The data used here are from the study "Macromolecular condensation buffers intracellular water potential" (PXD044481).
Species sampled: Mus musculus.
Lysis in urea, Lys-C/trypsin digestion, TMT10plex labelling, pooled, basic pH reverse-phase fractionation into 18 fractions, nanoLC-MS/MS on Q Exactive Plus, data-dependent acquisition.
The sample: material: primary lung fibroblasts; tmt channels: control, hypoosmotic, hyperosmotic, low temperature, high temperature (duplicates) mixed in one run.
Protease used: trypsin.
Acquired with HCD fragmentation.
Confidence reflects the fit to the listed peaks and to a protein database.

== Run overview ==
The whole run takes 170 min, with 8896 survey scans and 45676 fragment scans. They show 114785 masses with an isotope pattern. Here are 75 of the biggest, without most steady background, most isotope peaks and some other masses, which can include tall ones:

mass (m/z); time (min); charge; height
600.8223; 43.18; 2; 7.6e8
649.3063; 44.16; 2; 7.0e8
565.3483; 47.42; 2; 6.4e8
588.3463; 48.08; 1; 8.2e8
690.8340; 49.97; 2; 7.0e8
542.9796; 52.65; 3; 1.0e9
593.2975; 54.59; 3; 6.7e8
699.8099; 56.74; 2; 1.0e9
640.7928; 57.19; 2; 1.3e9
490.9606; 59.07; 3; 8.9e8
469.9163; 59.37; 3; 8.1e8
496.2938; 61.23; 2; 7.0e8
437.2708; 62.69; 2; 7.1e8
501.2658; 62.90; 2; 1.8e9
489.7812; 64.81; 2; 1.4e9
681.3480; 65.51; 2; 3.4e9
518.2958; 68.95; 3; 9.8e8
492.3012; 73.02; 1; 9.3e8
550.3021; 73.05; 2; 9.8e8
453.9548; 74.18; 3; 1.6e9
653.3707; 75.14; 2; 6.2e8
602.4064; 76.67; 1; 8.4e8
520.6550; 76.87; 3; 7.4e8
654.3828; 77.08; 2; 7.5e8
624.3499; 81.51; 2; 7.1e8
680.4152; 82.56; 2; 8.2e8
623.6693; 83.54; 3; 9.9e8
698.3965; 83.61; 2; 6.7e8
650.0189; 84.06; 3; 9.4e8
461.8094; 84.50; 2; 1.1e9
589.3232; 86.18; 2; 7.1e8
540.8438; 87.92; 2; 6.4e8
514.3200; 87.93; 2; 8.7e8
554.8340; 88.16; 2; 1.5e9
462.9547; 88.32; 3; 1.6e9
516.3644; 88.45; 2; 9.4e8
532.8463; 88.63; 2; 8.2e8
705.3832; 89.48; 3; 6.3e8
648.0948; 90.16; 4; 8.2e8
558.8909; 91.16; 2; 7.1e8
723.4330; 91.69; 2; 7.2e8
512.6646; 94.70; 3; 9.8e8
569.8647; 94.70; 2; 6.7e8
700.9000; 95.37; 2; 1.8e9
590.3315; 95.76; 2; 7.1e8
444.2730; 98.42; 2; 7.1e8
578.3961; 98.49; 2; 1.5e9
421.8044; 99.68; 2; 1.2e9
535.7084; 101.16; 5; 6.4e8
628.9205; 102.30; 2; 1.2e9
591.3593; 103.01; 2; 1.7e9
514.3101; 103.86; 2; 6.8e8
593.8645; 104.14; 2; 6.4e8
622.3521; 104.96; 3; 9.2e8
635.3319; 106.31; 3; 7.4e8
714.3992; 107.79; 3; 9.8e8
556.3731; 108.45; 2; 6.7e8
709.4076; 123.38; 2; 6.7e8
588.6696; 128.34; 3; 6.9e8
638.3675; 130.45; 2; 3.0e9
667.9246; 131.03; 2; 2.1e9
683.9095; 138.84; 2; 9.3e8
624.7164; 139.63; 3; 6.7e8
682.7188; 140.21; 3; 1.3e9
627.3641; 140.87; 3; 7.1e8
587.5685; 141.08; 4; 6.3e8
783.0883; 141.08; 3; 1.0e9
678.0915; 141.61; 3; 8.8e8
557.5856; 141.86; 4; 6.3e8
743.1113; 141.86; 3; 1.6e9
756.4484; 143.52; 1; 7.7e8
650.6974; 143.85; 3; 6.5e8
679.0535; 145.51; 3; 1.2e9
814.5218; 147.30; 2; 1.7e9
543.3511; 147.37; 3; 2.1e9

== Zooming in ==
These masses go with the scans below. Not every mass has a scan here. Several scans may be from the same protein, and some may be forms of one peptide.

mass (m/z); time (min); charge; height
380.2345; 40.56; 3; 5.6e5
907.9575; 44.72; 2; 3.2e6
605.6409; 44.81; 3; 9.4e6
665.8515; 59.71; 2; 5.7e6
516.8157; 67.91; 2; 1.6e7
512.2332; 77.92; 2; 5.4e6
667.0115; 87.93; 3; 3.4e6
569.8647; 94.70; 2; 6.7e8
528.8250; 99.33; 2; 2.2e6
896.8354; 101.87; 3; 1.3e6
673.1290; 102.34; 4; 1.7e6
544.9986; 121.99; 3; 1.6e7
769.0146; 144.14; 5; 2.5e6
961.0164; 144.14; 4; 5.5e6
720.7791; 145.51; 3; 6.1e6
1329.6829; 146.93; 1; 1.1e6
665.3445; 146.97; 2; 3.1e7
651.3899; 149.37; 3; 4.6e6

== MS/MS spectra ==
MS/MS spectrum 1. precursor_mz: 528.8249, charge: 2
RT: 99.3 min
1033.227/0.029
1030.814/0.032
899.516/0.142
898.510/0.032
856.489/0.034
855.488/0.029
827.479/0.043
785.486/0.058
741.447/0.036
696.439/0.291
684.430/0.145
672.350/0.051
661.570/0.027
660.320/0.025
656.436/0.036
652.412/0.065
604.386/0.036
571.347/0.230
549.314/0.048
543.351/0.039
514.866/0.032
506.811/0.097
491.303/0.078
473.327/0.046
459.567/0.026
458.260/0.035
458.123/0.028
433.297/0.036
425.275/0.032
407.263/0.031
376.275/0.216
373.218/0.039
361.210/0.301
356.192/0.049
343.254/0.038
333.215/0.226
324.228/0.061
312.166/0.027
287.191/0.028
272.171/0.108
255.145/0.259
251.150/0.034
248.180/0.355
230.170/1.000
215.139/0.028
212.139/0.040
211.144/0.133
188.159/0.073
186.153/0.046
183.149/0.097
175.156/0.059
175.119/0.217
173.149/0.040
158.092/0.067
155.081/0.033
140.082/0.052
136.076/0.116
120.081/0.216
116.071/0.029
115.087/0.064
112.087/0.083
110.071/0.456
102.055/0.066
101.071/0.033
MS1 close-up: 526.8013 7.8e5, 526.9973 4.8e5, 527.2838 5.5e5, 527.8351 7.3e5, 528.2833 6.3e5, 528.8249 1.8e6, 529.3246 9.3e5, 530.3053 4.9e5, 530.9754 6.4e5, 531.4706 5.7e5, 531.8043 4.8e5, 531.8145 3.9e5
Fragment matches: 112.087 [immonium R-NH3] | 158.092 [y1-NH3] | 175.119 [y1] | 230.170 [cleaved tag] | 255.145 [y2-NH3] | 272.171 [y2] | 324.228 [internal-PLL] | 333.215 [a1] | 356.192 [y3-NH3] | 361.210 [b1] | 373.218 [y3] | 425.275 [internal-PLLT] | 458.260 [b2] | 543.351 [a3] | 571.347 [b3] | 656.436 [a4] | 684.430 [b4] | 696.439 [y6]
Proposed peptide: [TMT6plex]-MPLLTPR (firm, 99%)
Protein: Kelch-like protein 12 (Klhl12, Q8BZM0)

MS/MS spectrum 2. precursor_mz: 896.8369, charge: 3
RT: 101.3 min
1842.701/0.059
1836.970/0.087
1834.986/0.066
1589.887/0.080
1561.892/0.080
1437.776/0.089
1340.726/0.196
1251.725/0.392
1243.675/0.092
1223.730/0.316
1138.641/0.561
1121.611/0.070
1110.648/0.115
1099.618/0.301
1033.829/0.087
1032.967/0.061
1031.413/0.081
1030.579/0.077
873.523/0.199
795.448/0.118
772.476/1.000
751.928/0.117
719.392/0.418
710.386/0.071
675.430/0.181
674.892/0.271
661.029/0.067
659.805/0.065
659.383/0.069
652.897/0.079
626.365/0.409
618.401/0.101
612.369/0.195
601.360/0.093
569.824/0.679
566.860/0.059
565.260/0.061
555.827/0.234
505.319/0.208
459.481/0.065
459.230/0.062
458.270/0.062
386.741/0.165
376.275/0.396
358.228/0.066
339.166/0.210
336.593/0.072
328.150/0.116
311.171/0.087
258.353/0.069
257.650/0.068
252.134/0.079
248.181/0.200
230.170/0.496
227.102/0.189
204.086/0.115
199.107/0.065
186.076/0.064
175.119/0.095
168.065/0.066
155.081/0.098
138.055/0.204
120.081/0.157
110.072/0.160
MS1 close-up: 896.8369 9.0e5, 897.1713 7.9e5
Fragment matches: 155.081 [internal-PG] | 199.107 [internal-TP] | 227.102 [internal-PE] | 230.170 [cleaved tag] | 252.134 [internal-PPG] | 328.150 [internal-PET] | 339.166 [internal-PPGS] | 358.228 [b1] | 376.275 [y1] | 386.741 [y5 2+] | 505.319 [y2] | 565.260 [internal-PPGSPE] | 569.824 [b8 2+] | 601.360 [b3] | 618.401 [y3] | 626.365 [b9 2+] | 674.892 [b10 2+] | 710.386 [y12-H2O 2+] | 719.392 [y12 2+] | 751.928 [b12 2+] | 772.476 [y5] | 795.448 [b13 2+] | 873.523 [y6] | 1099.618 [y8] | 1110.648 [a8] | 1121.611 [b8-NH3] | 1138.641 [b8] | 1223.730 [a9] | 1243.675 [y10] | 1251.725 [b9] | 1340.726 [y11] | 1437.776 [y12] | 1561.892 [a13] | 1589.887 [b13]
Proposed peptide: [TMT6plex]-QSRPPLTELPPGSPETPGLEK[TMT6plex] (firm, 99%)
Protein: Receptor-interacting serine/threonine-protein kinase 3 (Ripk3, Q9QZL0)

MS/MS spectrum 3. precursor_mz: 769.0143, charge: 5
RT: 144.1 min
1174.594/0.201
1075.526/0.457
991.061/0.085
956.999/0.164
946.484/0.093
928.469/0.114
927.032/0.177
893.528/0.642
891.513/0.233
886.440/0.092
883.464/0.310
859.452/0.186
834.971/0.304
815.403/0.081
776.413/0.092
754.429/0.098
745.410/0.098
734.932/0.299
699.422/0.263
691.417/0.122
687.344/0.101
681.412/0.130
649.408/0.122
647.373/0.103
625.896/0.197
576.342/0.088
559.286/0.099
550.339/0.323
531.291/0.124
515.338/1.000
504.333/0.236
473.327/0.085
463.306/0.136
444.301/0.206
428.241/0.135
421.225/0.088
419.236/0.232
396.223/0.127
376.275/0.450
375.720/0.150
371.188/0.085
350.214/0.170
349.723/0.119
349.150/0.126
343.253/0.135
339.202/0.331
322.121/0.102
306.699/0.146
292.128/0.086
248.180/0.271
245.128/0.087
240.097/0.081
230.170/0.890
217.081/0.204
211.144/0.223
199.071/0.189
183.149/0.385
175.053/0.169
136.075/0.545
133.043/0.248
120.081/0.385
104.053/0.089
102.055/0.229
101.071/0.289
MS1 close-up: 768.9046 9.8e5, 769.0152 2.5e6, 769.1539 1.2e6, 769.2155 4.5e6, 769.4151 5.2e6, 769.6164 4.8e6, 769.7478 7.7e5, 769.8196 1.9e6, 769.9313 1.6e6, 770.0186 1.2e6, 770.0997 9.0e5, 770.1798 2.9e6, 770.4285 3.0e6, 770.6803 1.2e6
Fragment matches: 101.071 [immonium Q] | 102.055 [immonium E] | 104.053 [immonium M] | 120.081 [immonium F] | 133.043 [immonium C(cam)] | 136.075 [immonium Y] | 183.149 [internal-PL-CO] | 199.071 [internal-SE-H2O] | 211.144 [internal-PL] | 217.081 [internal-SE] | 230.170 [cleaved tag] | 245.128 [internal-PF] | 292.128 [internal-YQ] | 339.202 [internal-PLQ] | 343.253 [b1] | 349.150 [internal-QGY] | 376.275 [y1] | 396.223 [internal-PLQG] | 444.301 [b2] | 463.306 [y2] | 515.338 [b3] | 550.339 [y3] | 559.286 [internal-PLQGY] | 625.896 [y7 2+] | 647.373 [internal-ASMK[TMT6plex]] | 649.408 [y4] | 681.412 [b5-H2O] | 687.344 [internal-PLQGYQ] | 691.417 [y8 2+] | 699.422 [b5] | 734.932 [y9 2+] | 834.971 [y11 2+] | 859.452 [b6] | 891.513 [y12 2+] | 893.528 [y6] | 927.032 [y13 2+] | 928.469 [b7-H2O] | 946.484 [b7] | 991.061 [y14 2+] | 1075.526 [b8] | 1174.594 [b9]
Proposed peptide: [TMT6plex]-LTAPSC[Carbamidomethyl]SEVPLQGYQQALEASMK[TMT6plex]PFVSSK[TMT6plex] (firm, 99%)
Protein: Enoyl-[acyl-carrier-protein] reductase, mitochondrial (Mecr, Q9DCS3)

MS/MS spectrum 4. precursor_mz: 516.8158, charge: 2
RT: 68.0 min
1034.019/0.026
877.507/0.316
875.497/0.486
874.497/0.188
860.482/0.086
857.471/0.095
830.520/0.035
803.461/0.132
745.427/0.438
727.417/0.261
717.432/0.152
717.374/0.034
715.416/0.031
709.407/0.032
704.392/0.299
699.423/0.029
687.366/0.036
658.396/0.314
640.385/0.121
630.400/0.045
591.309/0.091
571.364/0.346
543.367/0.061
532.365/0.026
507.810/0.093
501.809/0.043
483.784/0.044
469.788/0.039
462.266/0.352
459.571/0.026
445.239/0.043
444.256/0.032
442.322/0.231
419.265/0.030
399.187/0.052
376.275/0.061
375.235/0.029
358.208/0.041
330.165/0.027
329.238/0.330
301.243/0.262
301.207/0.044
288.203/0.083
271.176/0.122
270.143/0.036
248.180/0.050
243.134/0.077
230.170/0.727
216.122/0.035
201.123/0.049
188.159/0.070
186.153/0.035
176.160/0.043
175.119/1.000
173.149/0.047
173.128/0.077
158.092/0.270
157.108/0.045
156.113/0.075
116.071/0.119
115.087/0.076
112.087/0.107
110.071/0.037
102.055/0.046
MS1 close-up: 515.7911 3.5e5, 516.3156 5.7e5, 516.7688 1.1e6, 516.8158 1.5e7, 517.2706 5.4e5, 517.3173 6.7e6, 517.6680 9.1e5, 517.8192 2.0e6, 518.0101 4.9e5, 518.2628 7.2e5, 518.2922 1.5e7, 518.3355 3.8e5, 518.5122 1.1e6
Fragment matches: 102.055 [immonium E] | 112.087 [immonium R-NH3] | 157.108 [y1-H2O] | 158.092 [y1-NH3] | 173.128 [internal-SI-CO] | 175.119 [y1] | 201.123 [internal-SI] | 230.170 [cleaved tag] | 243.134 [internal-LE] | 271.176 [y2-NH3] | 288.203 [y2] | 301.243 [a1] | 329.238 [b1] | 330.165 [internal-LES] | 358.208 [y3-NH3] | 375.235 [y3] | 442.322 [b2] | 444.256 [y4-H2O] | 445.239 [y4-NH3] | 462.266 [y4] | 507.810 [p-H2O 2+] | 543.367 [a3] | 571.364 [b3] | 591.309 [y5] | 630.400 [a4] | 640.385 [b4-H2O] | 658.396 [b4] | 687.366 [y6-NH3] | 704.392 [y6] | 717.432 [a5] | 727.417 [b5-H2O] | 745.427 [b5]
Proposed peptide: [TMT6plex]-VLESSIR (firm, 99%)
Protein: CCR4-NOT transcription complex subunit 1 (Cnot1, Q6ZQ08)

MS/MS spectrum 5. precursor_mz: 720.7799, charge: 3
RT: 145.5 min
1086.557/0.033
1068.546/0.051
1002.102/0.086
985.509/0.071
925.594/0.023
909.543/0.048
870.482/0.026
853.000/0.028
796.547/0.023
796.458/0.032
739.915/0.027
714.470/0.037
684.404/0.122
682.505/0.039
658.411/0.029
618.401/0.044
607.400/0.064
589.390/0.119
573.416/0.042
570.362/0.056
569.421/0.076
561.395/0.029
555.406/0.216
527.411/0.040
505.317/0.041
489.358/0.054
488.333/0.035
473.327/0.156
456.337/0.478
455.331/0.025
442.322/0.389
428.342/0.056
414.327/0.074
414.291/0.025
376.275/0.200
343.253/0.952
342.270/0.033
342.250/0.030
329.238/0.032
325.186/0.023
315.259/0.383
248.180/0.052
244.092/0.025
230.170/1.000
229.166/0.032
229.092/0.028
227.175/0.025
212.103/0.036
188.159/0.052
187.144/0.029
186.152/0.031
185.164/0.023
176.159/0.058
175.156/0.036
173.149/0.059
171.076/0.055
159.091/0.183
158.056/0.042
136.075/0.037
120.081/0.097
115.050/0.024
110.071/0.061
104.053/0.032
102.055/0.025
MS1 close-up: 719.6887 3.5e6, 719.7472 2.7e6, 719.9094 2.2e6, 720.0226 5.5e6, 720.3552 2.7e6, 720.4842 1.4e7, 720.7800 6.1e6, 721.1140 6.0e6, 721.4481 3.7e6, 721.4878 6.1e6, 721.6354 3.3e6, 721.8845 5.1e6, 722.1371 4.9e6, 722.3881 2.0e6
Fragment matches: 102.055 [immonium E] | 104.053 [immonium M] | 230.170 [cleaved tag] | 315.259 [a1] | 343.253 [b1] | 376.275 [y1] | 428.342 [a2] | 456.337 [b2] | 488.333 [y4 2+] | 505.317 [y2] | 569.421 [b3] | 618.401 [y3] | 682.505 [b4] | 739.915 [y8 2+] | 796.458 [y9 2+] | 796.547 [b5] | 853.000 [y10 2+] | 909.543 [y11 2+] | 925.594 [b6]
Proposed peptide: [TMT6plex]-ILLLNEMEK[TMT6plex]LEK[TMT6plex] (firm, 99%)
Protein: Glycogen debranching enzyme (Agl, F8VPN4)

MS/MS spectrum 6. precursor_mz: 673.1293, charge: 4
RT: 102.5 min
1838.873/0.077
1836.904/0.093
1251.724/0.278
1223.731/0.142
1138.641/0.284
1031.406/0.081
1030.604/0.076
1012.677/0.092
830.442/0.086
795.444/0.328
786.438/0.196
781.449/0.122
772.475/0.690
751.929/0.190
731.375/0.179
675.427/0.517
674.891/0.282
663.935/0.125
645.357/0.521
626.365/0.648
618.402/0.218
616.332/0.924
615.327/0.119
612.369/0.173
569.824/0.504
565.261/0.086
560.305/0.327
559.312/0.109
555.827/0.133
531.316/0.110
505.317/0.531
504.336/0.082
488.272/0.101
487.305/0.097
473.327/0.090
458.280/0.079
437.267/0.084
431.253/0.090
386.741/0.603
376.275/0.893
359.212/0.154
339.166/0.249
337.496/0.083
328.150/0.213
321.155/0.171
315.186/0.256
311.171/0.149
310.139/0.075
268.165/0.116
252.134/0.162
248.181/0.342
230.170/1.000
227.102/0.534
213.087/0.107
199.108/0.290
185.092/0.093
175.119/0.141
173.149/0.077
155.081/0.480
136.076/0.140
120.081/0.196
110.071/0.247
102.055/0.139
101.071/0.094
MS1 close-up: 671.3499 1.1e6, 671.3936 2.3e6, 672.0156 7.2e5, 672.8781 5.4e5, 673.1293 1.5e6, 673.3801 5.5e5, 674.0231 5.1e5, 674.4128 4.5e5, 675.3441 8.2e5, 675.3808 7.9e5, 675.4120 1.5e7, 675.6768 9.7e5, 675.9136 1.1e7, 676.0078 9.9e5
Fragment matches: 101.071 [immonium Q] | 102.055 [immonium E] | 230.170 [cleaved tag] | 252.134 [internal-PPG] | 268.165 [internal-PGL] | 310.139 [internal-PET-H2O] | 328.150 [internal-PET] | 339.166 [internal-PPGS] | 376.275 [y1] | 386.741 [y5 2+] | 437.267 [y6 2+] | 487.305 [y2-H2O] | 505.317 [y2] | 565.261 [internal-PPGSPE] | 569.824 [b8 2+] | 618.402 [y3] | 626.365 [b9 2+] | 674.891 [b10 2+] | 675.427 [y4] | 751.929 [b12 2+] | 772.475 [y5] | 786.438 [b13-H2O 2+] | 795.444 [b13 2+] | 1138.641 [b8] | 1223.731 [a9] | 1251.724 [b9]
Proposed peptide: [TMT6plex]-QSRPPLTELPPGSPETPGLEK[TMT6plex] via the M+1 peak (firm, 99%)
Protein: Receptor-interacting serine/threonine-protein kinase 3 (Ripk3, Q9QZL0)

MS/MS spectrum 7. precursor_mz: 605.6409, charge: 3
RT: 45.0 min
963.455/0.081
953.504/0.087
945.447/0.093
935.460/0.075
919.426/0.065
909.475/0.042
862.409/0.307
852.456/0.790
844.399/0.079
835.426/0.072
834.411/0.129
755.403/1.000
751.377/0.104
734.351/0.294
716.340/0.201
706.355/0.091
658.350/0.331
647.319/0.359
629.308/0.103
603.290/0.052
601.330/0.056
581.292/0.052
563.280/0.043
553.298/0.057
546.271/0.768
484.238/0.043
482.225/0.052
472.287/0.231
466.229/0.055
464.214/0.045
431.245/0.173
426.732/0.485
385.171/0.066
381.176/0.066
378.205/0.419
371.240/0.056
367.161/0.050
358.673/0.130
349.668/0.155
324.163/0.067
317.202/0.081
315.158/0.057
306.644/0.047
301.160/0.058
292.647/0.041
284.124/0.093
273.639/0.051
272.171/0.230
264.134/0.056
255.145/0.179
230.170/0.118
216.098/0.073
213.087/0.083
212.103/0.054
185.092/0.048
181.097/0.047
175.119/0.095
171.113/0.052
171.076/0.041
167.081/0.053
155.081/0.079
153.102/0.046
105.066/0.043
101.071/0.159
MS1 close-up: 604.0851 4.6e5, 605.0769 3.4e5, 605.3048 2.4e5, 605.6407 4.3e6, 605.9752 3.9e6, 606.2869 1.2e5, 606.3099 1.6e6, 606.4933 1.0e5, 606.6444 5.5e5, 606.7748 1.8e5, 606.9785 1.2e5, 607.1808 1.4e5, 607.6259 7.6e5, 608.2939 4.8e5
Fragment matches: 101.071 [immonium Q] | 155.081 [internal-PG] | 175.119 [y1] | 216.098 [internal-SQ] | 230.170 [cleaved tag] | 255.145 [y2-NH3] | 272.171 [y2] | 284.124 [internal-PGE] | 317.202 [b1] | 371.240 [y3] | 378.205 [y7 2+] | 381.176 [internal-PPGE] | 385.171 [internal-PGET] | 426.732 [y8 2+] | 431.245 [b2] | 472.287 [y4] | 482.225 [internal-PPGET] | 484.238 [internal-PGETV] | 546.271 [b3] | 581.292 [internal-PPGETV] | 601.330 [y5] | 629.308 [b4-H2O] | 647.319 [b4] | 658.350 [y6] | 706.355 [a5] | 716.340 [b5-H2O] | 734.351 [b5] | 755.403 [y7] | 834.411 [a6] | 835.426 [y8-NH3] | 844.399 [b6-H2O] | 852.456 [y8] | 862.409 [b6] | 935.460 [a7] | 945.447 [b7-H2O] | 953.504 [y9] | 963.455 [b7]
Proposed peptide: [TMT6plex]-SNDTSQTPPGETVPR (firm, 99%)
Protein: Isoform 6 of Calpastatin (Cast, P51125-6) (or a close relative)

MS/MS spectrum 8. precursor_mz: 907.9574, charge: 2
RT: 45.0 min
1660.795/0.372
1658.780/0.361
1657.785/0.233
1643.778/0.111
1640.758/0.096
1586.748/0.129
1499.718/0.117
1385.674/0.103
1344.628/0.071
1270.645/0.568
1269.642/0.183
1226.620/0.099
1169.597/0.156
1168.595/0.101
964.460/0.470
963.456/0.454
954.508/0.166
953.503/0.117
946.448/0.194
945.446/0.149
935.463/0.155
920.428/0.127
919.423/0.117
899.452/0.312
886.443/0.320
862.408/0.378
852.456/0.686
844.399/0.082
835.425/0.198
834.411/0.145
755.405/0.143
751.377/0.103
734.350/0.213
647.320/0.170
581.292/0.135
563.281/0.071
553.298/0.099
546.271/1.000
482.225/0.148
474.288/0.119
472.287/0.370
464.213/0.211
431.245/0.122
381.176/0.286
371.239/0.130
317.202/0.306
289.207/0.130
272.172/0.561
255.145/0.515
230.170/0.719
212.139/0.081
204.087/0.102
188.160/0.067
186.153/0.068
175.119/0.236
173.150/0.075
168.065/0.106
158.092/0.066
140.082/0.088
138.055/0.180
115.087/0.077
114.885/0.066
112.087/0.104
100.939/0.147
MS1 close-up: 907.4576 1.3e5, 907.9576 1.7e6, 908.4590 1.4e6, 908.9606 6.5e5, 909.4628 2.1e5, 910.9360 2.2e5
The same neutral mass as scan 7, in a different charge state and at about the same time. Recurring here: that scan's b7, y1, y2, y3, y4, y7, y8 and y9.
Fragment matches: 112.087 [immonium R-NH3] | 158.092 [y1-NH3] | 175.119 [y1] | 230.170 [cleaved tag] | 255.145 [y2-NH3] | 272.172 [y2] | 289.207 [a1] | 317.202 [b1] | 371.239 [y3] | 381.176 [internal-PPGE] | 431.245 [b2] | 472.287 [y4] | 482.225 [internal-PPGET] | 546.271 [b3] | 581.292 [internal-PPGETV] | 647.320 [b4] | 734.350 [b5] | 755.405 [y7] | 834.411 [a6] | 835.425 [y8-NH3] | 844.399 [b6-H2O] | 852.456 [y8] | 862.408 [b6] | 935.463 [a7] | 945.446 [b7-H2O] | 953.503 [y9] | 963.456 [b7] | 964.460 [b7 13C] | 1168.595 [y11] | 1269.642 [y12]
Proposed peptide: [TMT6plex]-SNDTSQTPPGETVPR (firm, 99%)
Protein: Isoform 6 of Calpastatin (Cast, P51125-6) (or a close relative)

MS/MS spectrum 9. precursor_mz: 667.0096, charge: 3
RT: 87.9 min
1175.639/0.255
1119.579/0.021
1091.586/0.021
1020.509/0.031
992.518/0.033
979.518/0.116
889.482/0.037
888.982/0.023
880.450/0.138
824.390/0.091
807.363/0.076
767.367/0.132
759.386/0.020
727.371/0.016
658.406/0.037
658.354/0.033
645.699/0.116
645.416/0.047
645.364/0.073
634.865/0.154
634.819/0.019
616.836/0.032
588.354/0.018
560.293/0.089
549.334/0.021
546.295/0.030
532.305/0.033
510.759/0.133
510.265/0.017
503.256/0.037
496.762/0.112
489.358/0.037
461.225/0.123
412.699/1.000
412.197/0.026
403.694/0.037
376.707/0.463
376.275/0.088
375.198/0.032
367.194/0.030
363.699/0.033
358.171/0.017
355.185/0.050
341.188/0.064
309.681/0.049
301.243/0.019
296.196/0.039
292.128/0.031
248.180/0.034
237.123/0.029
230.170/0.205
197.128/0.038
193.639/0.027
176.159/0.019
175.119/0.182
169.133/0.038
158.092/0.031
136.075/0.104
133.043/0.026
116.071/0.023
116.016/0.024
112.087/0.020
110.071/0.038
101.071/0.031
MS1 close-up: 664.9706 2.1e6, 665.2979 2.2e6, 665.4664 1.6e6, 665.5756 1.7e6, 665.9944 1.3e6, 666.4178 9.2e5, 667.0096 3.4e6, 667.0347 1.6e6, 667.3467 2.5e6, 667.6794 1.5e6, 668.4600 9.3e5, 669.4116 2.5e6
Fragment matches: 101.071 [immonium Q] | 112.087 [immonium R-NH3] | 133.043 [immonium C(cam)] | 136.075 [immonium Y] | 158.092 [y1-NH3] | 169.133 [internal-PV-CO] | 175.119 [y1] | 193.639 [b1 2+] | 197.128 [internal-PV] | 230.170 [cleaved tag] | 292.128 [internal-YQ] | 296.196 [internal-PVV] | 355.185 [b3 2+] | 358.171 [y3-NH3] | 375.198 [y3] | 403.694 [b4-H2O 2+] | 412.699 [b4 2+] | 461.225 [b5 2+] | 503.256 [y4] | 510.759 [b6 2+] | 532.305 [b2-NH3] | 549.334 [b2] | 560.293 [b7 2+] | 616.836 [b8 2+] | 658.354 [b9-H2O 2+] | 767.367 [y6] | 807.363 [b4-NH3] | 824.390 [b4] | 880.450 [y7] | 979.518 [y8] | 992.518 [a6] | 1020.509 [b6] | 1091.586 [a7] | 1119.579 [b7] | 1175.639 [y10]
Proposed peptide: [TMT6plex]-RYC[Carbamidomethyl]DPVVLTYQAER (good, 90%)
Protein: CCR4-NOT transcription complex subunit 1 (Cnot1, Q6ZQ08)

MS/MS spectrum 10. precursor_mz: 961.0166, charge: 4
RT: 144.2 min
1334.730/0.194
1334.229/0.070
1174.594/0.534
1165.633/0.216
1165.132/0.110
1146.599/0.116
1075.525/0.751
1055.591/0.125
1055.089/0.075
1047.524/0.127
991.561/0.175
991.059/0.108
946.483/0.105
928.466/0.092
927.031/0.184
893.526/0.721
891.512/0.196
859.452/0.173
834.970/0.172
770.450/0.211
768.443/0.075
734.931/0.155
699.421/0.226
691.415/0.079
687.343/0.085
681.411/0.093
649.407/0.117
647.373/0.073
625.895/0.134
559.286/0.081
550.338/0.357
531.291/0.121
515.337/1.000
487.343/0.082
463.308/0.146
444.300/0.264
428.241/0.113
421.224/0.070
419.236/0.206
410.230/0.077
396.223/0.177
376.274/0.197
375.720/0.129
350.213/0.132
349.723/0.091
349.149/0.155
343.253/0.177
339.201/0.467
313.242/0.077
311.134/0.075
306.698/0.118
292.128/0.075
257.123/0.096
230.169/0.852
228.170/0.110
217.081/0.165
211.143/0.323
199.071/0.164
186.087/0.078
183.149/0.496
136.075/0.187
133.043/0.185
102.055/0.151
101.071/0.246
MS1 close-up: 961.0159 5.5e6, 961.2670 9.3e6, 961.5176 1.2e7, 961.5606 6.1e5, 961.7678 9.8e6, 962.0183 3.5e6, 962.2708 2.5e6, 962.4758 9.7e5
The same neutral mass as scan 3, at another charge and at about the same time. Shared peaks include that scan's y6, y7 2+, y8 2+, y9 2+, y11 2+, y12 2+, y13 2+ and y14 2+.
Fragment matches: 101.071 [immonium Q] | 102.055 [immonium E] | 133.043 [immonium C(cam)] | 136.075 [immonium Y] | 183.149 [internal-PL-CO] | 186.087 [internal-QG] | 199.071 [internal-SE-H2O] | 211.143 [internal-PL] | 217.081 [internal-SE] | 230.169 [cleaved tag] | 257.123 [internal-QQ] | 292.128 [internal-YQ] | 339.201 [internal-PLQ] | 343.253 [b1] | 349.149 [internal-QGY] | 376.274 [y1] | 396.223 [internal-PLQG] | 444.300 [b2] | 463.308 [y2] | 487.343 [a3] | 515.337 [b3] | 550.338 [y3] | 559.286 [internal-PLQGY] | 625.895 [y7 2+] | 647.373 [internal-ASMK[TMT6plex]] | 649.407 [y4] | 681.411 [b5-H2O] | 687.343 [internal-PLQGYQ] | 691.415 [y8 2+] | 699.421 [b5] | 734.931 [y9 2+] | 770.450 [y10 2+] | 834.970 [y11 2+] | 859.452 [b6] | 891.512 [y12 2+] | 893.526 [y6] | 927.031 [y13 2+] | 928.466 [b7-H2O] | 946.483 [b7] | 991.059 [y14 2+] | 991.561 [y14 2+ 13C] | 1047.524 [a8] | 1055.089 [y15 2+] | 1055.591 [y15 2+ 13C] | 1075.525 [b8] | 1146.599 [a9] | 1165.132 [y17 2+] | 1165.633 [y17 2+ 13C] | 1174.594 [b9] | 1334.229 [y20 2+] | 1334.730 [y20 2+ 13C]
Proposed peptide: [TMT6plex]-LTAPSC[Carbamidomethyl]SEVPLQGYQQALEASMK[TMT6plex]PFVSSK[TMT6plex] (firm, 99%)
Protein: Enoyl-[acyl-carrier-protein] reductase, mitochondrial (Mecr, Q9DCS3)

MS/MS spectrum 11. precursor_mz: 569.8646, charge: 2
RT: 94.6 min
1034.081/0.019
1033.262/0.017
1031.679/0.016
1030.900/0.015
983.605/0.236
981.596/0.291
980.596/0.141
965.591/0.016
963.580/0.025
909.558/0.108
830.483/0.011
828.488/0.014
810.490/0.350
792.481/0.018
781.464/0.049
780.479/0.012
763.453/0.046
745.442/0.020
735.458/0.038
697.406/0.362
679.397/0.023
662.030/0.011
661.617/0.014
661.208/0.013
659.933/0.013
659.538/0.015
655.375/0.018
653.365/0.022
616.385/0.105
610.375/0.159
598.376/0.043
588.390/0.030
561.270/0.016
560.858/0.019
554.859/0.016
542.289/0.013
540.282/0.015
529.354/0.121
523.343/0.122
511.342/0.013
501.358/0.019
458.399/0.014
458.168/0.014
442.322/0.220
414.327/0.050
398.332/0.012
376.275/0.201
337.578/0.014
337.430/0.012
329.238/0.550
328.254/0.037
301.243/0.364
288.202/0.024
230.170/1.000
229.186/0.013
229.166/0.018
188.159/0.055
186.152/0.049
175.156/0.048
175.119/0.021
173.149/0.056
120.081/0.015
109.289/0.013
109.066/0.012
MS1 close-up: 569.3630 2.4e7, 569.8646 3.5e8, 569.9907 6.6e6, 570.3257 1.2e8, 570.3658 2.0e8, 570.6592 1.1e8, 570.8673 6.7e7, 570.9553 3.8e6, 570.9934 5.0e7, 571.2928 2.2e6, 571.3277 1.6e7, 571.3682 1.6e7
Fragment matches: no assignments
Proposed peptide: no confident match

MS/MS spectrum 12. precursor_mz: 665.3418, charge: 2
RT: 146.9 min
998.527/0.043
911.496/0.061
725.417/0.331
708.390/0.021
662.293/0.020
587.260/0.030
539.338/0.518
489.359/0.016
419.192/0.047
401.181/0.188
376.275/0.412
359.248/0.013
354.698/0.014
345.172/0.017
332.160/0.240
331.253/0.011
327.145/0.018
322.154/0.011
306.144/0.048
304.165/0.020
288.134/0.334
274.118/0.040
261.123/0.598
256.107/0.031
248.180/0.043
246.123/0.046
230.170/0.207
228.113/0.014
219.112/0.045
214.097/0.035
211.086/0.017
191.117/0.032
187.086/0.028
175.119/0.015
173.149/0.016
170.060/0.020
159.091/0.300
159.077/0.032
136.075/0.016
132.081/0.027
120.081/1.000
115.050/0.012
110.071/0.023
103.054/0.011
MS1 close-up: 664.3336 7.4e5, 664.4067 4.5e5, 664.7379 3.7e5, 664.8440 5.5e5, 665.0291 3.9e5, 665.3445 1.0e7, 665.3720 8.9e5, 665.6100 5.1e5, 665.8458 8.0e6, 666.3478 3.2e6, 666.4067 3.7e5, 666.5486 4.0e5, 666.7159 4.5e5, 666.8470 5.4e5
Fragment matches: 120.081 [immonium F] | 136.075 [immonium Y] | 159.077 [internal-AS] | 159.091 [immonium W] | 191.117 [internal-FA-CO] | 219.112 [internal-FA] | 230.170 [cleaved tag] | 246.123 [internal-SW-CO] | 256.107 [internal-SW-H2O] | 261.123 [b2] | 274.118 [internal-SW] | 288.134 [internal-FAS-H2O] | 304.165 [a3] | 306.144 [internal-FAS] | 332.160 [b3] | 359.248 [y1-NH3] | 376.275 [y1] | 401.181 [b4-H2O] | 419.192 [b4] | 539.338 [y2] | 587.260 [b5-H2O] | 708.390 [y3-NH3] | 725.417 [y3] | 911.496 [y4] | 998.527 [y5]
Proposed peptide: [Acetyl]-AFASWWYK[TMT6plex] (firm, 99%)
Protein: Isoform 6 of Calpastatin (Cast, P51125-6)

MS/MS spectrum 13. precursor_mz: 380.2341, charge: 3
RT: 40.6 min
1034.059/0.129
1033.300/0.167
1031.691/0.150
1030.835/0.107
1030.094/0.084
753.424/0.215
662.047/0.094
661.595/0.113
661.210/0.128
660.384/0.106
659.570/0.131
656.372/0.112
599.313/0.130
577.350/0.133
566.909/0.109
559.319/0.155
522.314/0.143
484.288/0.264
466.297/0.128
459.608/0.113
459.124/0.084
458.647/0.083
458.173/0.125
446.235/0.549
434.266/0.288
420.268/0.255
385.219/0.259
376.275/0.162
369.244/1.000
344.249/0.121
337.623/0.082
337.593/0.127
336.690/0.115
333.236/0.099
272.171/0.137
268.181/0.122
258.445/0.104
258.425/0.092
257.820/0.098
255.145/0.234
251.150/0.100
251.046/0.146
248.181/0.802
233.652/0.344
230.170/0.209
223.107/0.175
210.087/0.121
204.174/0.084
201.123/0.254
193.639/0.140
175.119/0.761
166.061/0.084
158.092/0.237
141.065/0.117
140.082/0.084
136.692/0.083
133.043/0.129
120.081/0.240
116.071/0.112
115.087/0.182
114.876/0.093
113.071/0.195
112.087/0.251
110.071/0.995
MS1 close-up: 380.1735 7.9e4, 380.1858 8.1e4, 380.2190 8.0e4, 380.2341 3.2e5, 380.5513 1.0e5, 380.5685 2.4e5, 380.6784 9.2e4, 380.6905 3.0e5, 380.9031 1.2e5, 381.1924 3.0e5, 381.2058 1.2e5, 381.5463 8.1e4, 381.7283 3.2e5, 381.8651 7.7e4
Fragment matches: 112.087 [immonium R-NH3] | 158.092 [y1-NH3] | 175.119 [y1] | 193.639 [b1 2+] | 230.170 [cleaved tag] | 233.652 [b2-NH3 2+] | 255.145 [y2-NH3] | 272.171 [y2] | 434.266 [b6 2+] | 446.235 [y4] | 466.297 [b2-NH3] | 559.319 [y5] | 656.372 [y6] | 753.424 [y7]
Proposed peptide: [TMT6plex]-RPPLSSPR (firm, 99%)
Protein: Cytosolic endo-beta-N-acetylglucosaminidase (Engase, Q8BX80)

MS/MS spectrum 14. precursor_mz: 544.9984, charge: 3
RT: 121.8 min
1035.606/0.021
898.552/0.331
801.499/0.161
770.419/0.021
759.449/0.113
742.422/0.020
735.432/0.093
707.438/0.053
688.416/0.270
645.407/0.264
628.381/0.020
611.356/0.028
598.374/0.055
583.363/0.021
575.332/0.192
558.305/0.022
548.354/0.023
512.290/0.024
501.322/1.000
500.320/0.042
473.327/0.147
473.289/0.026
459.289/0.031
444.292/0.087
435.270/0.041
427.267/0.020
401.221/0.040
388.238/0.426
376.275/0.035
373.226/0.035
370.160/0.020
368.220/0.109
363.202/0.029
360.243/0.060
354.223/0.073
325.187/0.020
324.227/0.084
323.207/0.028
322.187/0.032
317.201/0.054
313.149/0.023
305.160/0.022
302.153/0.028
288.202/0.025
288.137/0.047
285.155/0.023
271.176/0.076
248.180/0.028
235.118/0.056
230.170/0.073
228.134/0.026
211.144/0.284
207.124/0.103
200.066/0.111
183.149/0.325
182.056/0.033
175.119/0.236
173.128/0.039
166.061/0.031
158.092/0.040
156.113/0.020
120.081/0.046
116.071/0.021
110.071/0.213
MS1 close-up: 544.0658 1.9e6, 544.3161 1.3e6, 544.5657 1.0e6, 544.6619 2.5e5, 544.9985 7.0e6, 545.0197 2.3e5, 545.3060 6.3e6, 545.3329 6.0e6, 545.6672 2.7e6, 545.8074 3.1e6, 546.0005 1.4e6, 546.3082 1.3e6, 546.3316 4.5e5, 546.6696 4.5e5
Fragment matches: 110.071 [immonium H] | 158.092 [y1-NH3] | 175.119 [y1] | 183.149 [internal-IP-CO] | 207.124 [internal-PH-CO] | 211.144 [internal-IP] | 230.170 [cleaved tag] | 235.118 [internal-PH] | 271.176 [y2-NH3] | 288.137 [internal-MGV] | 288.202 [y2] | 302.153 [internal-IMG] | 317.201 [b1] | 324.227 [internal-PLI] | 360.243 [a2] | 368.220 [b5 2+] | 388.238 [b2] | 401.221 [internal-IMGV] | 427.267 [y4-NH3] | 444.292 [y4] | 473.289 [b7 2+] | 473.327 [a3] | 501.322 [b3] | 512.290 [internal-PLIMG] | 558.305 [y5-NH3] | 575.332 [y5] | 598.374 [b4] | 611.356 [internal-PLIMGV] | 688.416 [y6] | 707.438 [a5] | 735.432 [b5] | 801.499 [y7] | 898.552 [y8] | 1035.606 [y9]
Proposed peptide: [TMT6plex]-SAIPHPLIMGVIR (firm, 99%)
Protein: COP9 signalosome complex subunit 2 (Cops2, P61202)

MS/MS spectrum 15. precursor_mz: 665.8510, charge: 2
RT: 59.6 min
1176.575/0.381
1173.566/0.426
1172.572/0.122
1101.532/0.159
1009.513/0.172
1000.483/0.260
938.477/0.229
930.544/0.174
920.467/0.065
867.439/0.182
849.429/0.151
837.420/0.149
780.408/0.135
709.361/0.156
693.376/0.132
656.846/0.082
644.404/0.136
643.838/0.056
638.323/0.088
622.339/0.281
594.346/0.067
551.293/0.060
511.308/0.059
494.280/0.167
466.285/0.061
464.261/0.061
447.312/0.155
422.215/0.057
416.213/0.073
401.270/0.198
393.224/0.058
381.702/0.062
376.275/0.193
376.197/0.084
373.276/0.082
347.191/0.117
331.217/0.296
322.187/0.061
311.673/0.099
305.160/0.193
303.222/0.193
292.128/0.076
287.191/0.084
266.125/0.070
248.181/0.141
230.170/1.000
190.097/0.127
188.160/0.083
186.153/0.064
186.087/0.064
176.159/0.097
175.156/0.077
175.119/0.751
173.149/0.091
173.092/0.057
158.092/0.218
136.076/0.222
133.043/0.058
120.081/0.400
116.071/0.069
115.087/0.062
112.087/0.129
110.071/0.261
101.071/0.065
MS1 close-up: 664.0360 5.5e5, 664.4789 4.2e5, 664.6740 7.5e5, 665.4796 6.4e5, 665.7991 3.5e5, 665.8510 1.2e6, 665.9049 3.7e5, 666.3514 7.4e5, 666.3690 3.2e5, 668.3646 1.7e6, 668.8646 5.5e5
Fragment matches: 101.071 [immonium Q] | 112.087 [immonium R-NH3] | 120.081 [immonium F] | 136.076 [immonium Y] | 158.092 [y1-NH3] | 175.119 [y1] | 230.170 [cleaved tag] | 292.128 [internal-YQ] | 303.222 [a1] | 305.160 [y2-NH3] | 322.187 [y2] | 331.217 [b1] | 376.197 [y3-NH3] | 393.224 [y3] | 464.261 [y4] | 466.285 [a2] | 494.280 [b2] | 551.293 [y5] | 594.346 [a3] | 622.339 [b3] | 638.323 [y6] | 656.846 [p-H2O 2+] | 693.376 [b4] | 709.361 [y7] | 780.408 [b5] | 837.420 [y8] | 849.429 [b6-H2O] | 867.439 [b6] | 920.467 [b7-H2O] | 938.477 [b7] | 1000.483 [y9] | 1009.513 [b8]
Proposed peptide: [TMT6plex]-TYQASSAAFR (firm, 99%)
Protein: Protein FAM168A (Fam168a, Q8BGZ2)

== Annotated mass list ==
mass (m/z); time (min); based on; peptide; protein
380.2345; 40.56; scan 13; [TMT6plex]-RPPLSSPR; Engase
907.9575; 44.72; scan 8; [TMT6plex]-SNDTSQTPPGETVPR; Cast (or a close relative)
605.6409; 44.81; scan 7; [TMT6plex]-SNDTSQTPPGETVPR; Cast (or a close relative)
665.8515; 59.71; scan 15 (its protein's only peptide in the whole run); [TMT6plex]-TYQASSAAFR; Fam168a (rests on one peptide)
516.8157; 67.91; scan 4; [TMT6plex]-VLESSIR; Cnot1
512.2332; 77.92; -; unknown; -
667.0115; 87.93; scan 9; [TMT6plex]-RYC[Carbamidomethyl]DPVVLTYQAER; Cnot1
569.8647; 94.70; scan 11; unknown; -
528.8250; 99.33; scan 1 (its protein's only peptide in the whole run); [TMT6plex]-MPLLTPR; Klhl12 (rests on one peptide)
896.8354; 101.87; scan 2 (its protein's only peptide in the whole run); [TMT6plex]-QSRPPLTELPPGSPETPGLEK[TMT6plex]; Ripk3 (rests on one peptide)
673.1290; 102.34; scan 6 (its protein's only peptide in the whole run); [TMT6plex]-QSRPPLTELPPGSPETPGLEK[TMT6plex] via the M+1 peak; Ripk3 (rests on one peptide)
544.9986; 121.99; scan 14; [TMT6plex]-SAIPHPLIMGVIR; Cops2
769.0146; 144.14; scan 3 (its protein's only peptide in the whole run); [TMT6plex]-LTAPSC[Carbamidomethyl]SEVPLQGYQQALEASMK[TMT6plex]PFVSSK[TMT6plex]; Mecr (rests on one peptide)
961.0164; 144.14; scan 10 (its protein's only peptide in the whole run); [TMT6plex]-LTAPSC[Carbamidomethyl]SEVPLQGYQQALEASMK[TMT6plex]PFVSSK[TMT6plex]; Mecr (rests on one peptide)
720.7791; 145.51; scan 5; [TMT6plex]-ILLLNEMEK[TMT6plex]LEK[TMT6plex]; Agl
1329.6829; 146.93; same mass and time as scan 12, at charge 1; [Acetyl]-AFASWWYK[TMT6plex]; Cast
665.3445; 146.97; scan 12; [Acetyl]-AFASWWYK[TMT6plex]; Cast
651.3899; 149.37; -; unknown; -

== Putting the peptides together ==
- Scans 4 and 9: 2 peptides of CCR4-NOT transcription complex subunit 1 (Cnot1, Q6ZQ08). These scans cover residues 1241-1247 and 1538-1551 of its 2375 residues.
- Scans 7, 8 and 12: 2 peptides of Isoform 6 of Calpastatin (Cast, P51125-6). These scans cover residues 2-9 and 458-472 of its 773 residues. 1 of the peptides could also come from a close relative.